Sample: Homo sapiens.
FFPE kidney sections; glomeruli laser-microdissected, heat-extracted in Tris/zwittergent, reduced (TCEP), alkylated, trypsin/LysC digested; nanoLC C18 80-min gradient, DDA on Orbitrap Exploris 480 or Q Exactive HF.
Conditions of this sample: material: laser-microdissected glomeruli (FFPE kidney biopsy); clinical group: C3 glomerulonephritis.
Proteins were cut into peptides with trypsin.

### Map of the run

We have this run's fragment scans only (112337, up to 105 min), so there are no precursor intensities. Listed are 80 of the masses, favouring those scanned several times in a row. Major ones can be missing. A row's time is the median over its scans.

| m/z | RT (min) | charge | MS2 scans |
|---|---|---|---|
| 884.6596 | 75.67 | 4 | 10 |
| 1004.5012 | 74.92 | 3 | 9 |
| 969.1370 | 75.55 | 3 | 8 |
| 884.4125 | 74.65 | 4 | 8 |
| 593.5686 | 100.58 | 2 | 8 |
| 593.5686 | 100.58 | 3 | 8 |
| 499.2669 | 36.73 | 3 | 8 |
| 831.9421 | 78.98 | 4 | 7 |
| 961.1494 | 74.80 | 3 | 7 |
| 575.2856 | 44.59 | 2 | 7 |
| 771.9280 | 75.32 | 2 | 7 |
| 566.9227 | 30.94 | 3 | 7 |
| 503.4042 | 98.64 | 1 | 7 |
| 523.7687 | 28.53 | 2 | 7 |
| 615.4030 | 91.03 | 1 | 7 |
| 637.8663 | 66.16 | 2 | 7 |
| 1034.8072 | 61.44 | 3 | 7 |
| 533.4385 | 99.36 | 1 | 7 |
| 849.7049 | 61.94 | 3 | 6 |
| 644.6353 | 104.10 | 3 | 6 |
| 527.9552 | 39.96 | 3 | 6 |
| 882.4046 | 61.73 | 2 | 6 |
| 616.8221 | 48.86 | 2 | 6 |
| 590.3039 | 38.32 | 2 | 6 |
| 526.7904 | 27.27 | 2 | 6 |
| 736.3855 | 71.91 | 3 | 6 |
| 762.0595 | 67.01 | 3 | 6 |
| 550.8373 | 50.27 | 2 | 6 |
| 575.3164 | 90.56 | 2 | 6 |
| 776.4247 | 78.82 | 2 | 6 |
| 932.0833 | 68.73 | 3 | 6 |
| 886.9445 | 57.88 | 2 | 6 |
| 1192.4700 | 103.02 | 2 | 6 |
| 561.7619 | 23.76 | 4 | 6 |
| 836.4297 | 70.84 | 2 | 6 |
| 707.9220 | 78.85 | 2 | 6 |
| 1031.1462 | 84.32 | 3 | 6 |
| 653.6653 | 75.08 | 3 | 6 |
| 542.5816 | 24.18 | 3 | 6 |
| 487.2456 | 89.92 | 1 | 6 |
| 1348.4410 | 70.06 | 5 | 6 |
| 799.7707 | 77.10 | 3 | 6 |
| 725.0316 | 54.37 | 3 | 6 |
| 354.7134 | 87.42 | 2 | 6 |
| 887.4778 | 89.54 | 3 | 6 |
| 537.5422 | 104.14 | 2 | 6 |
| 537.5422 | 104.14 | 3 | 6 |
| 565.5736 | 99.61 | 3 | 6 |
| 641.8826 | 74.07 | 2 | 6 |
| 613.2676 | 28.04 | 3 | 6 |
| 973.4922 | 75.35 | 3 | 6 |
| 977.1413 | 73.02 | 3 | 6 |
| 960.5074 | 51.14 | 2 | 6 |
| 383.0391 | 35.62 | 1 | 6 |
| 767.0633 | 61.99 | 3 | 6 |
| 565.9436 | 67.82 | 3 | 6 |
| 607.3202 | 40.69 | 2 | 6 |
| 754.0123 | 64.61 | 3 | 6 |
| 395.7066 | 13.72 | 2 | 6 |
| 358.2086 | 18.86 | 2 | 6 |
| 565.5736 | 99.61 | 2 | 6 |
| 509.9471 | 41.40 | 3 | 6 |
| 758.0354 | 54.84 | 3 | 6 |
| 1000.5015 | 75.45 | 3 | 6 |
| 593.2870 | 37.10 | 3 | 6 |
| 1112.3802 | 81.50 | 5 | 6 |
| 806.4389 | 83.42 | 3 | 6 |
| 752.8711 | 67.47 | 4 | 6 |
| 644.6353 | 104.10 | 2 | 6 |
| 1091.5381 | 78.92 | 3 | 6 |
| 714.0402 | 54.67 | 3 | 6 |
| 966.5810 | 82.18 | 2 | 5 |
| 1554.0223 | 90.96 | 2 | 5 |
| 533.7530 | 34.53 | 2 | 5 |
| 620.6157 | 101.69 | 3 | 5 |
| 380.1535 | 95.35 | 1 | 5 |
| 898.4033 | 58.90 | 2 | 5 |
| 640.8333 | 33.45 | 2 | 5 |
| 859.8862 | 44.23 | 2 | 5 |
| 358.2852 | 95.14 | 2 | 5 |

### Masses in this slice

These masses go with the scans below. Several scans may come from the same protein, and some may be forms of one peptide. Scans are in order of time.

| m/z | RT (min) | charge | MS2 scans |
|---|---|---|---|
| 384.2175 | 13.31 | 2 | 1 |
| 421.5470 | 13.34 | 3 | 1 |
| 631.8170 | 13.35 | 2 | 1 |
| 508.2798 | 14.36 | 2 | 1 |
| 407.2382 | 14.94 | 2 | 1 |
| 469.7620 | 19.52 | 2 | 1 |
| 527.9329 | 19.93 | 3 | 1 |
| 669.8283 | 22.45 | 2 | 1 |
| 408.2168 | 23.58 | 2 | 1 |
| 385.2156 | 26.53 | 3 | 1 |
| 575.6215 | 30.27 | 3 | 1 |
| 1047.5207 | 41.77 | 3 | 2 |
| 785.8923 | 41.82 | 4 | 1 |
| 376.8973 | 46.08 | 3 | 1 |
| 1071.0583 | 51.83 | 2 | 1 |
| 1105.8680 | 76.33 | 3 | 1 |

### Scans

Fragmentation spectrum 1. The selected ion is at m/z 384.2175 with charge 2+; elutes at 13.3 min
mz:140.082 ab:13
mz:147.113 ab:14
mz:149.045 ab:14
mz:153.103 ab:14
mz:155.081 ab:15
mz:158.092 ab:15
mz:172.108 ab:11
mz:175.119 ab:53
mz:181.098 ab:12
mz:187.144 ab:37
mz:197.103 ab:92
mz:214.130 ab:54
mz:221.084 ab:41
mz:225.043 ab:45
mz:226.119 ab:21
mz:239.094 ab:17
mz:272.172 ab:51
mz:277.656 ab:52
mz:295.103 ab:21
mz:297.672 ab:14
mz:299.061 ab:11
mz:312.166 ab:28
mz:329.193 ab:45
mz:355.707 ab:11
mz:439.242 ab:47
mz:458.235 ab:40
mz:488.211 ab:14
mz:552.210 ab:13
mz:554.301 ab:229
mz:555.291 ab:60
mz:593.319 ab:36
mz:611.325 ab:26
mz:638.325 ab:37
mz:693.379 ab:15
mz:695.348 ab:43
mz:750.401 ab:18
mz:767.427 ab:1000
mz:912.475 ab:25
Fragment matches: y1+ +R at 175.119, y2+ +P at 272.172, y3+ +G at 329.193, y5+ +D[Dehydrated]K at 554.301, y5++ at 277.656, y6+ +G at 611.325, b2+ +RG at 214.130, b4+ +D[Dehydrated]K at 439.242, b6+ +GP at 593.319, y1-NH3+ at 158.092, y3-NH3+ at 312.166, b2-NH3+ at 197.103, parent+ at 767.427
Candidates, best first: {"RGD[Dehydrated]KGPR": "high, 85%", "none of these": "very low, 15%"}
From: Collagen alpha-3(VI) chain (COL6A3, P12111)

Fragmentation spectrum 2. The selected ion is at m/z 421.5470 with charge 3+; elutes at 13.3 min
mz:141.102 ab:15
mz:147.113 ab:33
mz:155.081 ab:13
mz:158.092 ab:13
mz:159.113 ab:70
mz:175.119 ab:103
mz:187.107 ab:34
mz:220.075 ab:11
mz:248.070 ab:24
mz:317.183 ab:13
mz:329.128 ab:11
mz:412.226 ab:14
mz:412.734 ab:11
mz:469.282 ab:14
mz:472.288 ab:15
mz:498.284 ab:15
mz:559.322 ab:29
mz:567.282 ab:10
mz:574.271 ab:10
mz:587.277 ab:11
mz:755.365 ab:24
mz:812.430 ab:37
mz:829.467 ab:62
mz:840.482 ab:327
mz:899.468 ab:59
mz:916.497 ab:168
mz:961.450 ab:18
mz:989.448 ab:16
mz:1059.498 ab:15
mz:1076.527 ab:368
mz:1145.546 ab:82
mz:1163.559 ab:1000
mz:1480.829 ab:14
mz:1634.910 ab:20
Fragment matches: y1+ +R at 175.119, y4+ +PTV at 472.288, y5+ +S at 559.322, y8+ +GGR at 829.467, y9+ +S at 916.497, y10+ +C[Carbamidomethyl] at 1076.527, y11+ +S at 1163.559, b2+ +VS at 187.107, b10+ at 989.448, y1-NH3+ at 158.092, y8-NH3+ at 812.430, y9-NH3+ at 899.468, y10-NH3+ at 1059.498, y11-H2O+ at 1145.546, b3-H2O+ at 329.128, a2+ at 159.113, a10+ at 961.450, int SC[Carbamidomethyl]-CO at 220.075, int SC[Carbamidomethyl] at 248.070
Candidates, best first: {"VSC[Carbamidomethyl]SGGRSPTVR": "very high, 99%"}
From: Collagen alpha-3(VI) chain (COL6A3, P12111)

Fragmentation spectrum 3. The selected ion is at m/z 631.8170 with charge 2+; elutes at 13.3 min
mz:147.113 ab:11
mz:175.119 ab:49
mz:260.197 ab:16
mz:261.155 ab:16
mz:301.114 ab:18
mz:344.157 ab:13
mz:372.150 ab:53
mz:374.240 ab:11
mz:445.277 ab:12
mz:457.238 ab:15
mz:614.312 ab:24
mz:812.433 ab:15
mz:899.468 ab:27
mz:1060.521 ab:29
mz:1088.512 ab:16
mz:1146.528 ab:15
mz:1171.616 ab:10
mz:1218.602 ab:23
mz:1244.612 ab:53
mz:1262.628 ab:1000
Fragment matches: y1+ +R at 175.119, b11+ at 1088.512, y8-NH3+ at 812.433, y9-NH3+ at 899.468, y11-NH3+ at 1146.528, a11+ at 1060.521, parent+ at 1262.628
Candidates, best first: {"VSC[Carbamidomethyl]SGGRSPTVR": "low, 60%", "none of these": "low, 40%"}
From: Collagen alpha-3(VI) chain (COL6A3, P12111), if the peptide is right

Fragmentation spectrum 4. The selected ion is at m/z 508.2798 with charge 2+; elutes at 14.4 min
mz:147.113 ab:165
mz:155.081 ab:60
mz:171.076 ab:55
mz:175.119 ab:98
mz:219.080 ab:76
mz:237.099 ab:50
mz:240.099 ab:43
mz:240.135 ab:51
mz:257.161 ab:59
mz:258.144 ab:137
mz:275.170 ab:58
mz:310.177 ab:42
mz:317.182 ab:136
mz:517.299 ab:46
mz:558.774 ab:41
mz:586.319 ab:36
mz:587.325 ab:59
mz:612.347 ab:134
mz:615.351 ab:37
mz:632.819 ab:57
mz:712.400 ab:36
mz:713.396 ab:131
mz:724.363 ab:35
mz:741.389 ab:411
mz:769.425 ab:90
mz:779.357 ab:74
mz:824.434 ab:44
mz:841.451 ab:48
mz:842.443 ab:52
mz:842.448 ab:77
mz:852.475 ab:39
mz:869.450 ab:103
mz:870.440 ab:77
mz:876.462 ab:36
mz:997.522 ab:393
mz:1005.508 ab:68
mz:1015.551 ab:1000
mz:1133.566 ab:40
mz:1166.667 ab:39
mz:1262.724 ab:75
Fragment matches: y1+ +K at 147.113, y2+ +Q at 275.170, y4+ +LE at 517.299, b5+ at 612.347, b6+ +E at 741.389, b7+ +Q at 869.450, y2-H2O+ at 257.161, y2-NH3+ at 258.144, y7-H2O+ at 841.451, b6-NH3+ at 724.363, a6+ at 713.396, parent+ at 1015.551
Candidates, best first: {"RVQDLEQK": "very high, 99%"}
From: Signal transducer and activator of transcription 3 (STAT3, P40763)

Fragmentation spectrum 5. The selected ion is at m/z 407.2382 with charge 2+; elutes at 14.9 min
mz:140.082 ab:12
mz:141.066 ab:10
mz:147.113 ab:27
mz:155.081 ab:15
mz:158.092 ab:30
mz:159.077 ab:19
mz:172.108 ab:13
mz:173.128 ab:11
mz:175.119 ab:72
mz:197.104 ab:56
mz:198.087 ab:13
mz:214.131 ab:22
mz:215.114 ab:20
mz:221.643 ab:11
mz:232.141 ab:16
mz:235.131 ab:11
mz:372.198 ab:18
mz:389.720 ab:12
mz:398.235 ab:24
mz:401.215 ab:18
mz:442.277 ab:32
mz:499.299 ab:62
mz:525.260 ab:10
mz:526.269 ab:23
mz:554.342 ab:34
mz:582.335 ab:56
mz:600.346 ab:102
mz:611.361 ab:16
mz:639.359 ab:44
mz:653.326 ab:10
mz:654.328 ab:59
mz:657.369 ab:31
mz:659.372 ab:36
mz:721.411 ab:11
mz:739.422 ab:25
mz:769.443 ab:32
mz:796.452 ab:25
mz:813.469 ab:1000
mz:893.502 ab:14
Fragment matches: y1+ +R at 175.119, y2+ +G at 232.141, y4+ +PL at 442.277, y4++ at 221.643, y5+ +G at 499.299, y6+ +T at 600.346, b2+ +GR at 214.131, b4+ +TG at 372.198, b5++ +P at 235.131, b6+ +L at 582.335, b7+ +G at 639.359, y1-NH3+ at 158.092, y2-NH3+ at 215.114, y7-NH3+ at 739.422, b2-NH3+ at 197.104, a6+ at 554.342, a7+ at 611.361, parent-H2O++ at 398.235, parent+ at 813.469
Candidates, best first: {"GRTGPLGR": "very high, 99%"}
From: Collagen alpha-3(VI) chain (COL6A3, P12111)

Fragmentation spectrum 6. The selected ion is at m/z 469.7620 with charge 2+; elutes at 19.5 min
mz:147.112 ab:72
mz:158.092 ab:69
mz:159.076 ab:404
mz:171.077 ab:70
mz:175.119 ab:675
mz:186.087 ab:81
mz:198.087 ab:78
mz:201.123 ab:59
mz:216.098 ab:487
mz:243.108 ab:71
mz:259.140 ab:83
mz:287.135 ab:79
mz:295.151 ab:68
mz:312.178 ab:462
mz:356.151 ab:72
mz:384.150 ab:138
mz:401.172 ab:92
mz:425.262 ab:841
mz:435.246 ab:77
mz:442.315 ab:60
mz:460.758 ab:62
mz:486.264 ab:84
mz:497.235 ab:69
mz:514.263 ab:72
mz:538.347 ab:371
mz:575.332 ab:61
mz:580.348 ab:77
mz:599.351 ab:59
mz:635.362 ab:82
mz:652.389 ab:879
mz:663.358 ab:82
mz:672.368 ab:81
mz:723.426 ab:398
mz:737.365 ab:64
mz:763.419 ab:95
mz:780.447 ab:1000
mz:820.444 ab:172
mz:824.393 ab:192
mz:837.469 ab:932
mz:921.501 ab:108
Fragment matches: y1+ +R at 175.119, y2+ +H at 312.178, y3+ +I at 425.262, b4+ at 514.263, y1-NH3+ at 158.092, y2-NH3+ at 295.151, y5-H2O+ at 635.362, b4-NH3+ at 497.235, a4+ at 486.264, parent-H2O++ at 460.758
Candidates, best first: {"REVEIHR": "moderate, 70%", "none of these": "very low, 30%"}
From: Transmembrane protein 79 (TMEM79, Q9BSE2), if the peptide is right

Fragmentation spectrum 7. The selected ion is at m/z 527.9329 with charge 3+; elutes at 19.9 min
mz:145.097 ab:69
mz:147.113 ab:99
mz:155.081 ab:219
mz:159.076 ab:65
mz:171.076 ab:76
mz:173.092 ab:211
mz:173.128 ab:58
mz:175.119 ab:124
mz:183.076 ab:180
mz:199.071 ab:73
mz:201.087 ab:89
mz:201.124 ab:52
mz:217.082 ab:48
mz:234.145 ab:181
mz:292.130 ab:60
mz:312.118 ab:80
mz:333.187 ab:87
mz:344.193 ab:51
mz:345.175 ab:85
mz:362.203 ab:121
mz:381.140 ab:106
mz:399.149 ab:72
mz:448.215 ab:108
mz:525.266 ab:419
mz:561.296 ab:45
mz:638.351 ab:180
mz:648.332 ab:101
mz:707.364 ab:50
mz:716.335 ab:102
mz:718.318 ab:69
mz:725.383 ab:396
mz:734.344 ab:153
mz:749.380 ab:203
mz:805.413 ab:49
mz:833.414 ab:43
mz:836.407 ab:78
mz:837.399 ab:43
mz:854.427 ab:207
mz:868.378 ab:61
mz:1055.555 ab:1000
Fragment matches: y1+ +R at 175.119, y3+ +GT at 333.187, y4+ +D at 448.215, y5+ +L at 561.296, y6+ +S at 648.332, y7+ +T at 749.380, b8+ at 734.344, b9+ +V at 833.414, b8-H2O+ at 716.335, a9+ at 805.413
Candidates, best first: {"SRTASGSSVTSLDGTR": "high, 90%"}
From: Protein NDRG1 (NDRG1, Q92597)

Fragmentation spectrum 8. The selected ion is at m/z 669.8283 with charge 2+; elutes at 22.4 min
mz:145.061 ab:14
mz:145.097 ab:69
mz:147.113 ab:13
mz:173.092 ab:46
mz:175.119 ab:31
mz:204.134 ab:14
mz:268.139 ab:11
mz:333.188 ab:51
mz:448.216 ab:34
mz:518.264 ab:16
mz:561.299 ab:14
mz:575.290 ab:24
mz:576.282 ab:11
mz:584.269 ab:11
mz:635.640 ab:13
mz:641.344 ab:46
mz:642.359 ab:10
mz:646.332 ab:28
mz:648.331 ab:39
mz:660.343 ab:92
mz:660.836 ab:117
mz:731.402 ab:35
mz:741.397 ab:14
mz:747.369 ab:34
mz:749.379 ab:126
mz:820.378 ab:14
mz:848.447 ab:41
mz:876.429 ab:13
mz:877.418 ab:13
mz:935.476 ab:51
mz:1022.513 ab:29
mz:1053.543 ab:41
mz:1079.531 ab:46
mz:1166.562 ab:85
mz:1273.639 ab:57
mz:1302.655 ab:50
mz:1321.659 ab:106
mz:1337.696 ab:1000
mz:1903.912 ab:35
Compared with scan 7, this peptide measures about 243.13 Da lighter. Shared peaks include scan 7's y1+, y3+, y4+, y5+, y6+ and y7+.
Fragment matches: y1+ +R at 175.119, y3+ +GT at 333.188, y4+ +D at 448.216, y5+ +L at 561.299, y6+ +S at 648.331, y7+ +T at 749.379, y8+ +V at 848.447, y9+ +S at 935.476, y10+ +S at 1022.513, y11+ +G at 1079.531, y12+ +S at 1166.562, b2+ +TA at 173.092, a2+ at 145.097
Candidates, best first: {"TASGSSVTSLDGTR": "very high, 99%"}
From: Protein NDRG1 (NDRG1, Q92597)
Likely co-fragmented peptide: RAGNSLAASTAEETAGSAQGR/3 at m/z 668.99, with y5+ at 518.264, y6+ at 575.290, b8+ at 741.397, y8+ at 747.369

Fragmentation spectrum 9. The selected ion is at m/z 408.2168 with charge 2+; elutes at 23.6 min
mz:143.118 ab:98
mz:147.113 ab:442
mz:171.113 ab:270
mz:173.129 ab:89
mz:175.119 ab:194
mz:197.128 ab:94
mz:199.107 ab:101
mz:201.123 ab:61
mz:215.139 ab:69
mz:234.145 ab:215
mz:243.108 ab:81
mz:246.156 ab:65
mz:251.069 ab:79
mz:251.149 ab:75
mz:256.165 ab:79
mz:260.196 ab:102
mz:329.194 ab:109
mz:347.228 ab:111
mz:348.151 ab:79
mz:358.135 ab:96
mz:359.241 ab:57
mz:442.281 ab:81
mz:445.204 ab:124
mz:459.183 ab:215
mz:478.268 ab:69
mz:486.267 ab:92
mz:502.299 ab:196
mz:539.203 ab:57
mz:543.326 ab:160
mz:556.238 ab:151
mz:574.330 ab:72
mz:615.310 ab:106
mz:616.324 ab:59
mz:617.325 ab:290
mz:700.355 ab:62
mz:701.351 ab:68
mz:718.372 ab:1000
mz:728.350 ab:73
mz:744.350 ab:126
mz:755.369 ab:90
Fragment matches: y1+ +K at 147.113, y2+ +I at 260.196, y4+ +NQ at 502.299, y5+ +D at 617.325, y6+ +T at 718.372, b2+ +PT at 199.107, b5+ +DNQ at 556.238, y6-H2O+ at 700.355, y6-NH3+ at 701.351, a2+ at 171.113, int NQ at 243.108, int DNQ at 358.135, int TDNQ at 459.183
Candidates, best first: {"PTDNQIK": "very high, 98%"}
From: NAD(P)H dehydrogenase [quinone] 1 (NQO1, P15559)

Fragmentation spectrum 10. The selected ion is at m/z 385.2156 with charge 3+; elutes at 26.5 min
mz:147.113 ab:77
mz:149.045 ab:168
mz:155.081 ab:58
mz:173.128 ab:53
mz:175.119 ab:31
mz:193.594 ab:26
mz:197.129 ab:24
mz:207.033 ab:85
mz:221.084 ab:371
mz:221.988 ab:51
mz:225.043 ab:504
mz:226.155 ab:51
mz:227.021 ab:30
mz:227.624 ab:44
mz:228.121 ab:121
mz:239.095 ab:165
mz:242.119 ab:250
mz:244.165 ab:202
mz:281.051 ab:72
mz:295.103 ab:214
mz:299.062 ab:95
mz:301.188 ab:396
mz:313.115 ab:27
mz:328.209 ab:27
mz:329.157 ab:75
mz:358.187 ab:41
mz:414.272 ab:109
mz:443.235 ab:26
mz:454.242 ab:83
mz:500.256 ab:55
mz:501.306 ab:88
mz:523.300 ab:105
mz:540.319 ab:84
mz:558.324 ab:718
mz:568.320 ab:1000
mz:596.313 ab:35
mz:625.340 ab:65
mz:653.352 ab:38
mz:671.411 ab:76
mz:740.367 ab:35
Fragment matches: y1+ +K at 147.113, y2+ +P at 244.165, y3+ +G at 301.188, y4+ +I at 414.272, y5+ +S at 501.306, y6+ +G at 558.324, y7+ +I at 671.411, b3+ +GDR at 329.157, b4++ +G at 193.594, b5++ +P at 242.119, b6+ +I at 596.313, b8+ +GS at 740.367, y2-H2O+ at 226.155, y6-H2O+ at 540.319, a6+ at 568.320
Candidates, best first: {"GDRGPIGSIGPK": "very high, 99%"}
From: Collagen alpha-3(VI) chain (COL6A3, P12111)

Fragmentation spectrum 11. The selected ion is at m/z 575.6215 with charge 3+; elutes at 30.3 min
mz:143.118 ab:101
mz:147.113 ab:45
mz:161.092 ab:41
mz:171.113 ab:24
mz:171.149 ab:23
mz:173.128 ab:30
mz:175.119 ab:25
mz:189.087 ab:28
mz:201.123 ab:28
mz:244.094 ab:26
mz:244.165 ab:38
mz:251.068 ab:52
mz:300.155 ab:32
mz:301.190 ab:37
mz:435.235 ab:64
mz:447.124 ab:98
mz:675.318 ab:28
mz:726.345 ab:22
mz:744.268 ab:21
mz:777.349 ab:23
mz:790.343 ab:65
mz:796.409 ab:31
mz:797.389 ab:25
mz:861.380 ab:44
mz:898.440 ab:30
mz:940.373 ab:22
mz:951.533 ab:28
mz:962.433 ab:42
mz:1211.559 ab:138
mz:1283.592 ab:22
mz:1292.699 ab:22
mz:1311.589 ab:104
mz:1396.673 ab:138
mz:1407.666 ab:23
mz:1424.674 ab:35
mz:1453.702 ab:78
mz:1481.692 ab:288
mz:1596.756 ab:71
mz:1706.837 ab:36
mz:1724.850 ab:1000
Fragment matches: y1+ +K at 147.113, y2+ +P at 244.165, y3+ +G at 301.190, b7+ at 744.268, b13+ at 1311.589, b14+ +I at 1424.674, b15+ +G at 1481.692, y13-NH3+ at 1292.699, b9-NH3+ at 940.373, a13+ at 1283.592, a14+ at 1396.673, a15+ at 1453.702, parent+ at 1724.850
Candidates, best first: {"C[Carbamidomethyl]SGQ[Ammonia-loss]RGDRGPIGSIGPK": "very low, 35%", "none of these": "moderate, 65%"}
From: Collagen alpha-3(VI) chain (COL6A3, P12111), if the peptide is right

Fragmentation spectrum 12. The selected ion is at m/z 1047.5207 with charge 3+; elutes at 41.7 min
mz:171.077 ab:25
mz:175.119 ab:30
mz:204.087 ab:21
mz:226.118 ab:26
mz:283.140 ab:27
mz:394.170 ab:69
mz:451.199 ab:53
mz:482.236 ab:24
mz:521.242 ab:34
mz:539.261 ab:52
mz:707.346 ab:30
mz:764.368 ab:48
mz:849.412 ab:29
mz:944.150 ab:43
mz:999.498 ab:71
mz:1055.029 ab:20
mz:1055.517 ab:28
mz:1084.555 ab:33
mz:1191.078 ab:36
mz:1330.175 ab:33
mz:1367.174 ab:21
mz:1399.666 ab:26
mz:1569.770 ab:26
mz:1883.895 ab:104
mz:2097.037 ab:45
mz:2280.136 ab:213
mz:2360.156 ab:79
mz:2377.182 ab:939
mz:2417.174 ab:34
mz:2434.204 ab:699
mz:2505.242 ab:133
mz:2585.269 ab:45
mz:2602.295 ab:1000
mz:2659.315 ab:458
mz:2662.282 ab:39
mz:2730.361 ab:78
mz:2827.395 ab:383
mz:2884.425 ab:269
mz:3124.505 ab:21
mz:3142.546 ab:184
Fragment matches: y1+ +R at 175.119, y16+ at 1399.666, y18+ +GI at 1569.770, y19++ +Q at 849.412, y21+ +GE at 1883.895, y25+ at 2280.136, y26+ +P at 2377.182, y27+ +G at 2434.204, y28+ +A at 2505.242, y29+ +P at 2602.295, y30+ +G at 2659.315, y31+ +A at 2730.361, y32+ +P at 2827.395, y33+ +G at 2884.425, b6+ at 482.236, b7+ +G at 539.261, b9+ +PA at 707.346, b10+ +G at 764.368, y26-NH3+ at 2360.156, y27-NH3+ at 2417.174, y29-NH3+ at 2585.269, b5-NH3+ at 394.170, b7-H2O+ at 521.242, int P[Oxidation]G at 171.077, int GPA at 226.118, int QGP at 283.140
Candidates, best first: {"GAQGPAGPAGPP[Oxidation]GLIGEQGISGPRGSGGAAGAP[Oxidation]GER": "very low, 35%", "none of these": "moderate, 65%"}
From: Collagen alpha-3(VI) chain (COL6A3, P12111), if the peptide is right

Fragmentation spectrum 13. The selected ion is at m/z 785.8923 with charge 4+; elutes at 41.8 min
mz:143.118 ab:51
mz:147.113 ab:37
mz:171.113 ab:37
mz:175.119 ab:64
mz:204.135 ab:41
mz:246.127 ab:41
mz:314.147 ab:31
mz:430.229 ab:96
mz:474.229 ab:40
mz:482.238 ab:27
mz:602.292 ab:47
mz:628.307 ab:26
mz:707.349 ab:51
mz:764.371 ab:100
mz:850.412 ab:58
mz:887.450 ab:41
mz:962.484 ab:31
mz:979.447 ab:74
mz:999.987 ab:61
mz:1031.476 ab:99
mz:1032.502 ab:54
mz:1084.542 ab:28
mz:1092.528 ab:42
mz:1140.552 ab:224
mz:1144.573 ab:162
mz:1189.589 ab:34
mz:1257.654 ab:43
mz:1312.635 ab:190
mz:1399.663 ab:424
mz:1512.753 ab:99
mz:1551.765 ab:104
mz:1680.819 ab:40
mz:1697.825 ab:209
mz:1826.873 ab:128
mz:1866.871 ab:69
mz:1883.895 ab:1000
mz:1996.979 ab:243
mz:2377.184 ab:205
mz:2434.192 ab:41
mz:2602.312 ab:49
Fragment matches: y1+ +R at 175.119, y4+ +P[Oxidation]GE at 474.229, y6+ +GA at 602.292, y14++ at 628.307, y15+ +G at 1312.635, y16+ +S at 1399.663, y17+ +I at 1512.753, y19+ +QG at 1697.825, y20+ +E at 1826.873, y21+ +G at 1883.895, y22+ +I at 1996.979, y25++ +P[Oxidation]GL at 1140.552, y26+ +P at 2377.184, y27+ +G at 2434.192, y29+ +PA at 2602.312, b4+ at 314.147, b6+ +PA at 482.238, b9+ +GPA at 707.349, b10+ +G at 764.371, b13+ +PP[Oxidation]G at 1031.476, b14+ +L at 1144.573, b15+ +I at 1257.654, y18-H2O+ at 1551.765, y19-NH3+ at 1680.819, y21-NH3+ at 1866.871, int GL-CO at 143.118, int GL at 171.113
Candidates, best first: {"GAQGPAGPAGPP[Oxidation]GLIGEQGISGPRGSGGAAGAP[Oxidation]GER": "moderate, 70%", "none of these": "very low, 30%"}
From: Collagen alpha-3(VI) chain (COL6A3, P12111), if the peptide is right

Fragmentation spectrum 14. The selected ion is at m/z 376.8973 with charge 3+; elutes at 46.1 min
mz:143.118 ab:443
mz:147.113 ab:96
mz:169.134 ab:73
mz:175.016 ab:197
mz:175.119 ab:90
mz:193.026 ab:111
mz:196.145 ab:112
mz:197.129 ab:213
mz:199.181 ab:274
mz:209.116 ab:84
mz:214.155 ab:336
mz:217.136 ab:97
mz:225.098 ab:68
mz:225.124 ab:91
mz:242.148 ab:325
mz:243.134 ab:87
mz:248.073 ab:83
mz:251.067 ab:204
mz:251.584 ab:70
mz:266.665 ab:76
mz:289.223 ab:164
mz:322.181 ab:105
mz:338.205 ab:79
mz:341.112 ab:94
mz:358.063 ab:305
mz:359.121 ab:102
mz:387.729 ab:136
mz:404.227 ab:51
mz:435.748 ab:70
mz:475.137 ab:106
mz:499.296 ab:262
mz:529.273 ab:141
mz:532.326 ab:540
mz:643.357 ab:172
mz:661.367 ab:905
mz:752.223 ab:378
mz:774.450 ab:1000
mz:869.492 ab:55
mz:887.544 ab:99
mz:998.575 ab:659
Fragment matches: y1+ +K at 147.113, y2+ +K[Methyl] at 289.223, y4+ +GW at 532.326, y4++ at 266.665, y5+ +E at 661.367, y6+ +L at 774.450, y6++ at 387.729, y7+ +I at 887.544, b2+ +IQ at 242.148, y5-H2O+ at 643.357, y5-H2O++ at 322.181, y8-NH3+ at 998.575, y8-H2O++ at 499.296, b2-NH3+ at 225.124, b3-NH3+ at 338.205, a2+ at 214.155, int LE at 243.134
Candidates, best first: {"IQILEGWK[Methyl]K": "moderate, 70%", "IQILEGWKK[Methyl]": "very low, 15%"}
From: NAD(P)H dehydrogenase [quinone] 1 (NQO1, P15559)

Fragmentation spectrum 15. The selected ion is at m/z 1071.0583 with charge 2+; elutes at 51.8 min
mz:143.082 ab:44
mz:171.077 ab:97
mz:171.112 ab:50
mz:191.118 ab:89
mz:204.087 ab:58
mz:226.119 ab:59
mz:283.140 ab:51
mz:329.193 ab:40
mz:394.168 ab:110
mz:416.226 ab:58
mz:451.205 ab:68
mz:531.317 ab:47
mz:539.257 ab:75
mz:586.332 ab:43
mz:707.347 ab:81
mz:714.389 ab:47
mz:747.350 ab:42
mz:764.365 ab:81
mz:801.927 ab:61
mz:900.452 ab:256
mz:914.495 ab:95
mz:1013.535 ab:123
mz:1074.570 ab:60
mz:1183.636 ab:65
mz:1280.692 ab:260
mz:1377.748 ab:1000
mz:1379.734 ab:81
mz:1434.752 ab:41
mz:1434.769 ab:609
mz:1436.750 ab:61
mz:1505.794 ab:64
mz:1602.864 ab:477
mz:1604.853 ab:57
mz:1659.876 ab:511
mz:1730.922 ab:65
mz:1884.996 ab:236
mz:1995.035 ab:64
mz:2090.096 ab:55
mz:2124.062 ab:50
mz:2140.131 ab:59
Fragment matches: y3+ +GPR at 329.193, y4+ +S at 416.226, y6+ +GI at 586.332, y7+ +Q at 714.389, y9+ +GE at 900.452, y10+ +I at 1013.535, y12+ +GL at 1183.636, y13+ +P at 1280.692, y14+ +P at 1377.748, y15+ +G at 1434.769, y16+ +A at 1505.794, y17+ +P at 1602.864, y17++ at 801.927, y18+ +G at 1659.876, y19+ +A at 1730.922, y20++ +P at 914.495, y21+ +G at 1884.996, b7+ at 539.257, b9+ +PA at 707.347, b10+ +G at 764.365, y22-H2O+ at 1995.035, b5-NH3+ at 394.168, b10-NH3+ at 747.350, int GL at 171.112, int GPA at 226.119, int QGP at 283.140
Candidates, best first: {"GAQGPAGPAGPPGLIGEQGISGPR": "very high, 99%"}
From: Collagen alpha-3(VI) chain (COL6A3, P12111)

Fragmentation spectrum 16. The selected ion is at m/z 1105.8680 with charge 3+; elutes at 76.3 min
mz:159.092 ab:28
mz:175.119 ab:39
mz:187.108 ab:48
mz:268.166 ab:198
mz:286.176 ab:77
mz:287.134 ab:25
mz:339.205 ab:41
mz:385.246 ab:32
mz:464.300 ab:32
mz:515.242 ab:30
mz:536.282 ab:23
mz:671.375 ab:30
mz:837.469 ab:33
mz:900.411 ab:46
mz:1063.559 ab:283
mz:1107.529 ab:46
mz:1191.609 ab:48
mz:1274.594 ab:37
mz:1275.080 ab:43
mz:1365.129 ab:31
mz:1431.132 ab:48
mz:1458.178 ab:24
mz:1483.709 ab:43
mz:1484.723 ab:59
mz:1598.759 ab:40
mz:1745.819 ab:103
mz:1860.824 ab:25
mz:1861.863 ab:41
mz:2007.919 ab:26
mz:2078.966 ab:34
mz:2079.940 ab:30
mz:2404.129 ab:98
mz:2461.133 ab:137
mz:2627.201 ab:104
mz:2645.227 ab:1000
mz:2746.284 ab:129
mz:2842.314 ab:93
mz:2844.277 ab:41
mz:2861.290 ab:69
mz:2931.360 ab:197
Fragment matches: y1+ +R at 175.119, y3+ +K[Methyl]F at 464.300, y6+ +MLE at 837.469, y8+ +PE at 1063.559, y9+ +Q at 1191.609, y11+ +EY at 1483.709, y12+ +D at 1598.759, y13+ +F at 1745.819, y14+ +D at 1860.824, y15+ +F at 2007.919, y16+ +A at 2078.966, y19+ +PVE at 2404.129, y20+ +G at 2461.133, y21++ +S at 1274.594, y22+ +P at 2645.227, y23+ +T at 2746.284, y25+ +AN at 2931.360, b2+ +VS at 187.108, b3+ +V at 286.176, b4+ +V at 385.246, b7+ +ANT at 671.375, y22-H2O+ at 2627.201, y23-NH3++ at 1365.129, y24-H2O+ at 2842.314, b3-H2O+ at 268.166, int ANT at 287.134, y11+ M+1 at 1484.723
Candidates, best first: {"VSVVANTPSGPVEAFDFDEYQPEMLEK[Methyl]FR": "high, 85%", "none of these": "very low, 15%"}
From: Collagen alpha-3(VI) chain (COL6A3, P12111)

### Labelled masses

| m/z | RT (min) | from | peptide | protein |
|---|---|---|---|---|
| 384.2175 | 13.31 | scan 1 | RGD[Dehydrated]KGPR | COL6A3 |
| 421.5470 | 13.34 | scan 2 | VSC[Carbamidomethyl]SGGRSPTVR | COL6A3 |
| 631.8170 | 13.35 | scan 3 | VSC[Carbamidomethyl]SGGRSPTVR (uncertain) | COL6A3, if the peptide is right |
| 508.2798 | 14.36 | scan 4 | RVQDLEQK | STAT3 |
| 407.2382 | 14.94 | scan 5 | GRTGPLGR | COL6A3 |
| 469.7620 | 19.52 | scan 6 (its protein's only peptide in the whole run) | REVEIHR (uncertain) | TMEM79, if the peptide is right (rests on one peptide) |
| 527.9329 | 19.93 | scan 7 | SRTASGSSVTSLDGTR | NDRG1 |
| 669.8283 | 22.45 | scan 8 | TASGSSVTSLDGTR | NDRG1 |
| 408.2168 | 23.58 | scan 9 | PTDNQIK | NQO1 |
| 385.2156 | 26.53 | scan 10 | GDRGPIGSIGPK | COL6A3 |
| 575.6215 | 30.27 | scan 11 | C[Carbamidomethyl]SGQ[Ammonia-loss]RGDRGPIGSIGPK (only a guess) | COL6A3, if the peptide is right |
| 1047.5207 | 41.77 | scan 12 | GAQGPAGPAGPP[Oxidation]GLIGEQGISGPRGSGGAAGAP[Oxidation]GER (only a guess) | COL6A3, if the peptide is right |
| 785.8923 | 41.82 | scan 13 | GAQGPAGPAGPP[Oxidation]GLIGEQGISGPRGSGGAAGAP[Oxidation]GER (uncertain) | COL6A3, if the peptide is right |
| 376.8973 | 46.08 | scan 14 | IQILEGWK[Methyl]K (site uncertain) | NQO1 |
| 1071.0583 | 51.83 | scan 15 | GAQGPAGPAGPPGLIGEQGISGPR | COL6A3 |
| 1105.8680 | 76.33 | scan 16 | VSVVANTPSGPVEAFDFDEYQPEMLEK[Methyl]FR | COL6A3 |

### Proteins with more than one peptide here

- Scans 1, 2, 5, 10, 15 and 16: 6 peptides of Collagen alpha-3(VI) chain (COL6A3, P12111). These scans cover residues 1875-1915, 2041-2052, 2136-2142, 2228-2251 and 2264-2271 of its 3177 residues. Scans 3, 11, 12 and 13 may belong here too.
- Scans 7 and 8: 2 peptides of Protein NDRG1 (NDRG1, Q92597). These scans cover residues 326-341 of its 394 residues.
- Scans 9 and 14: 2 peptides of NAD(P)H dehydrogenase [quinone] 1 (NQO1, P15559). These scans cover residues 202-210 and 265-271 of its 274 residues.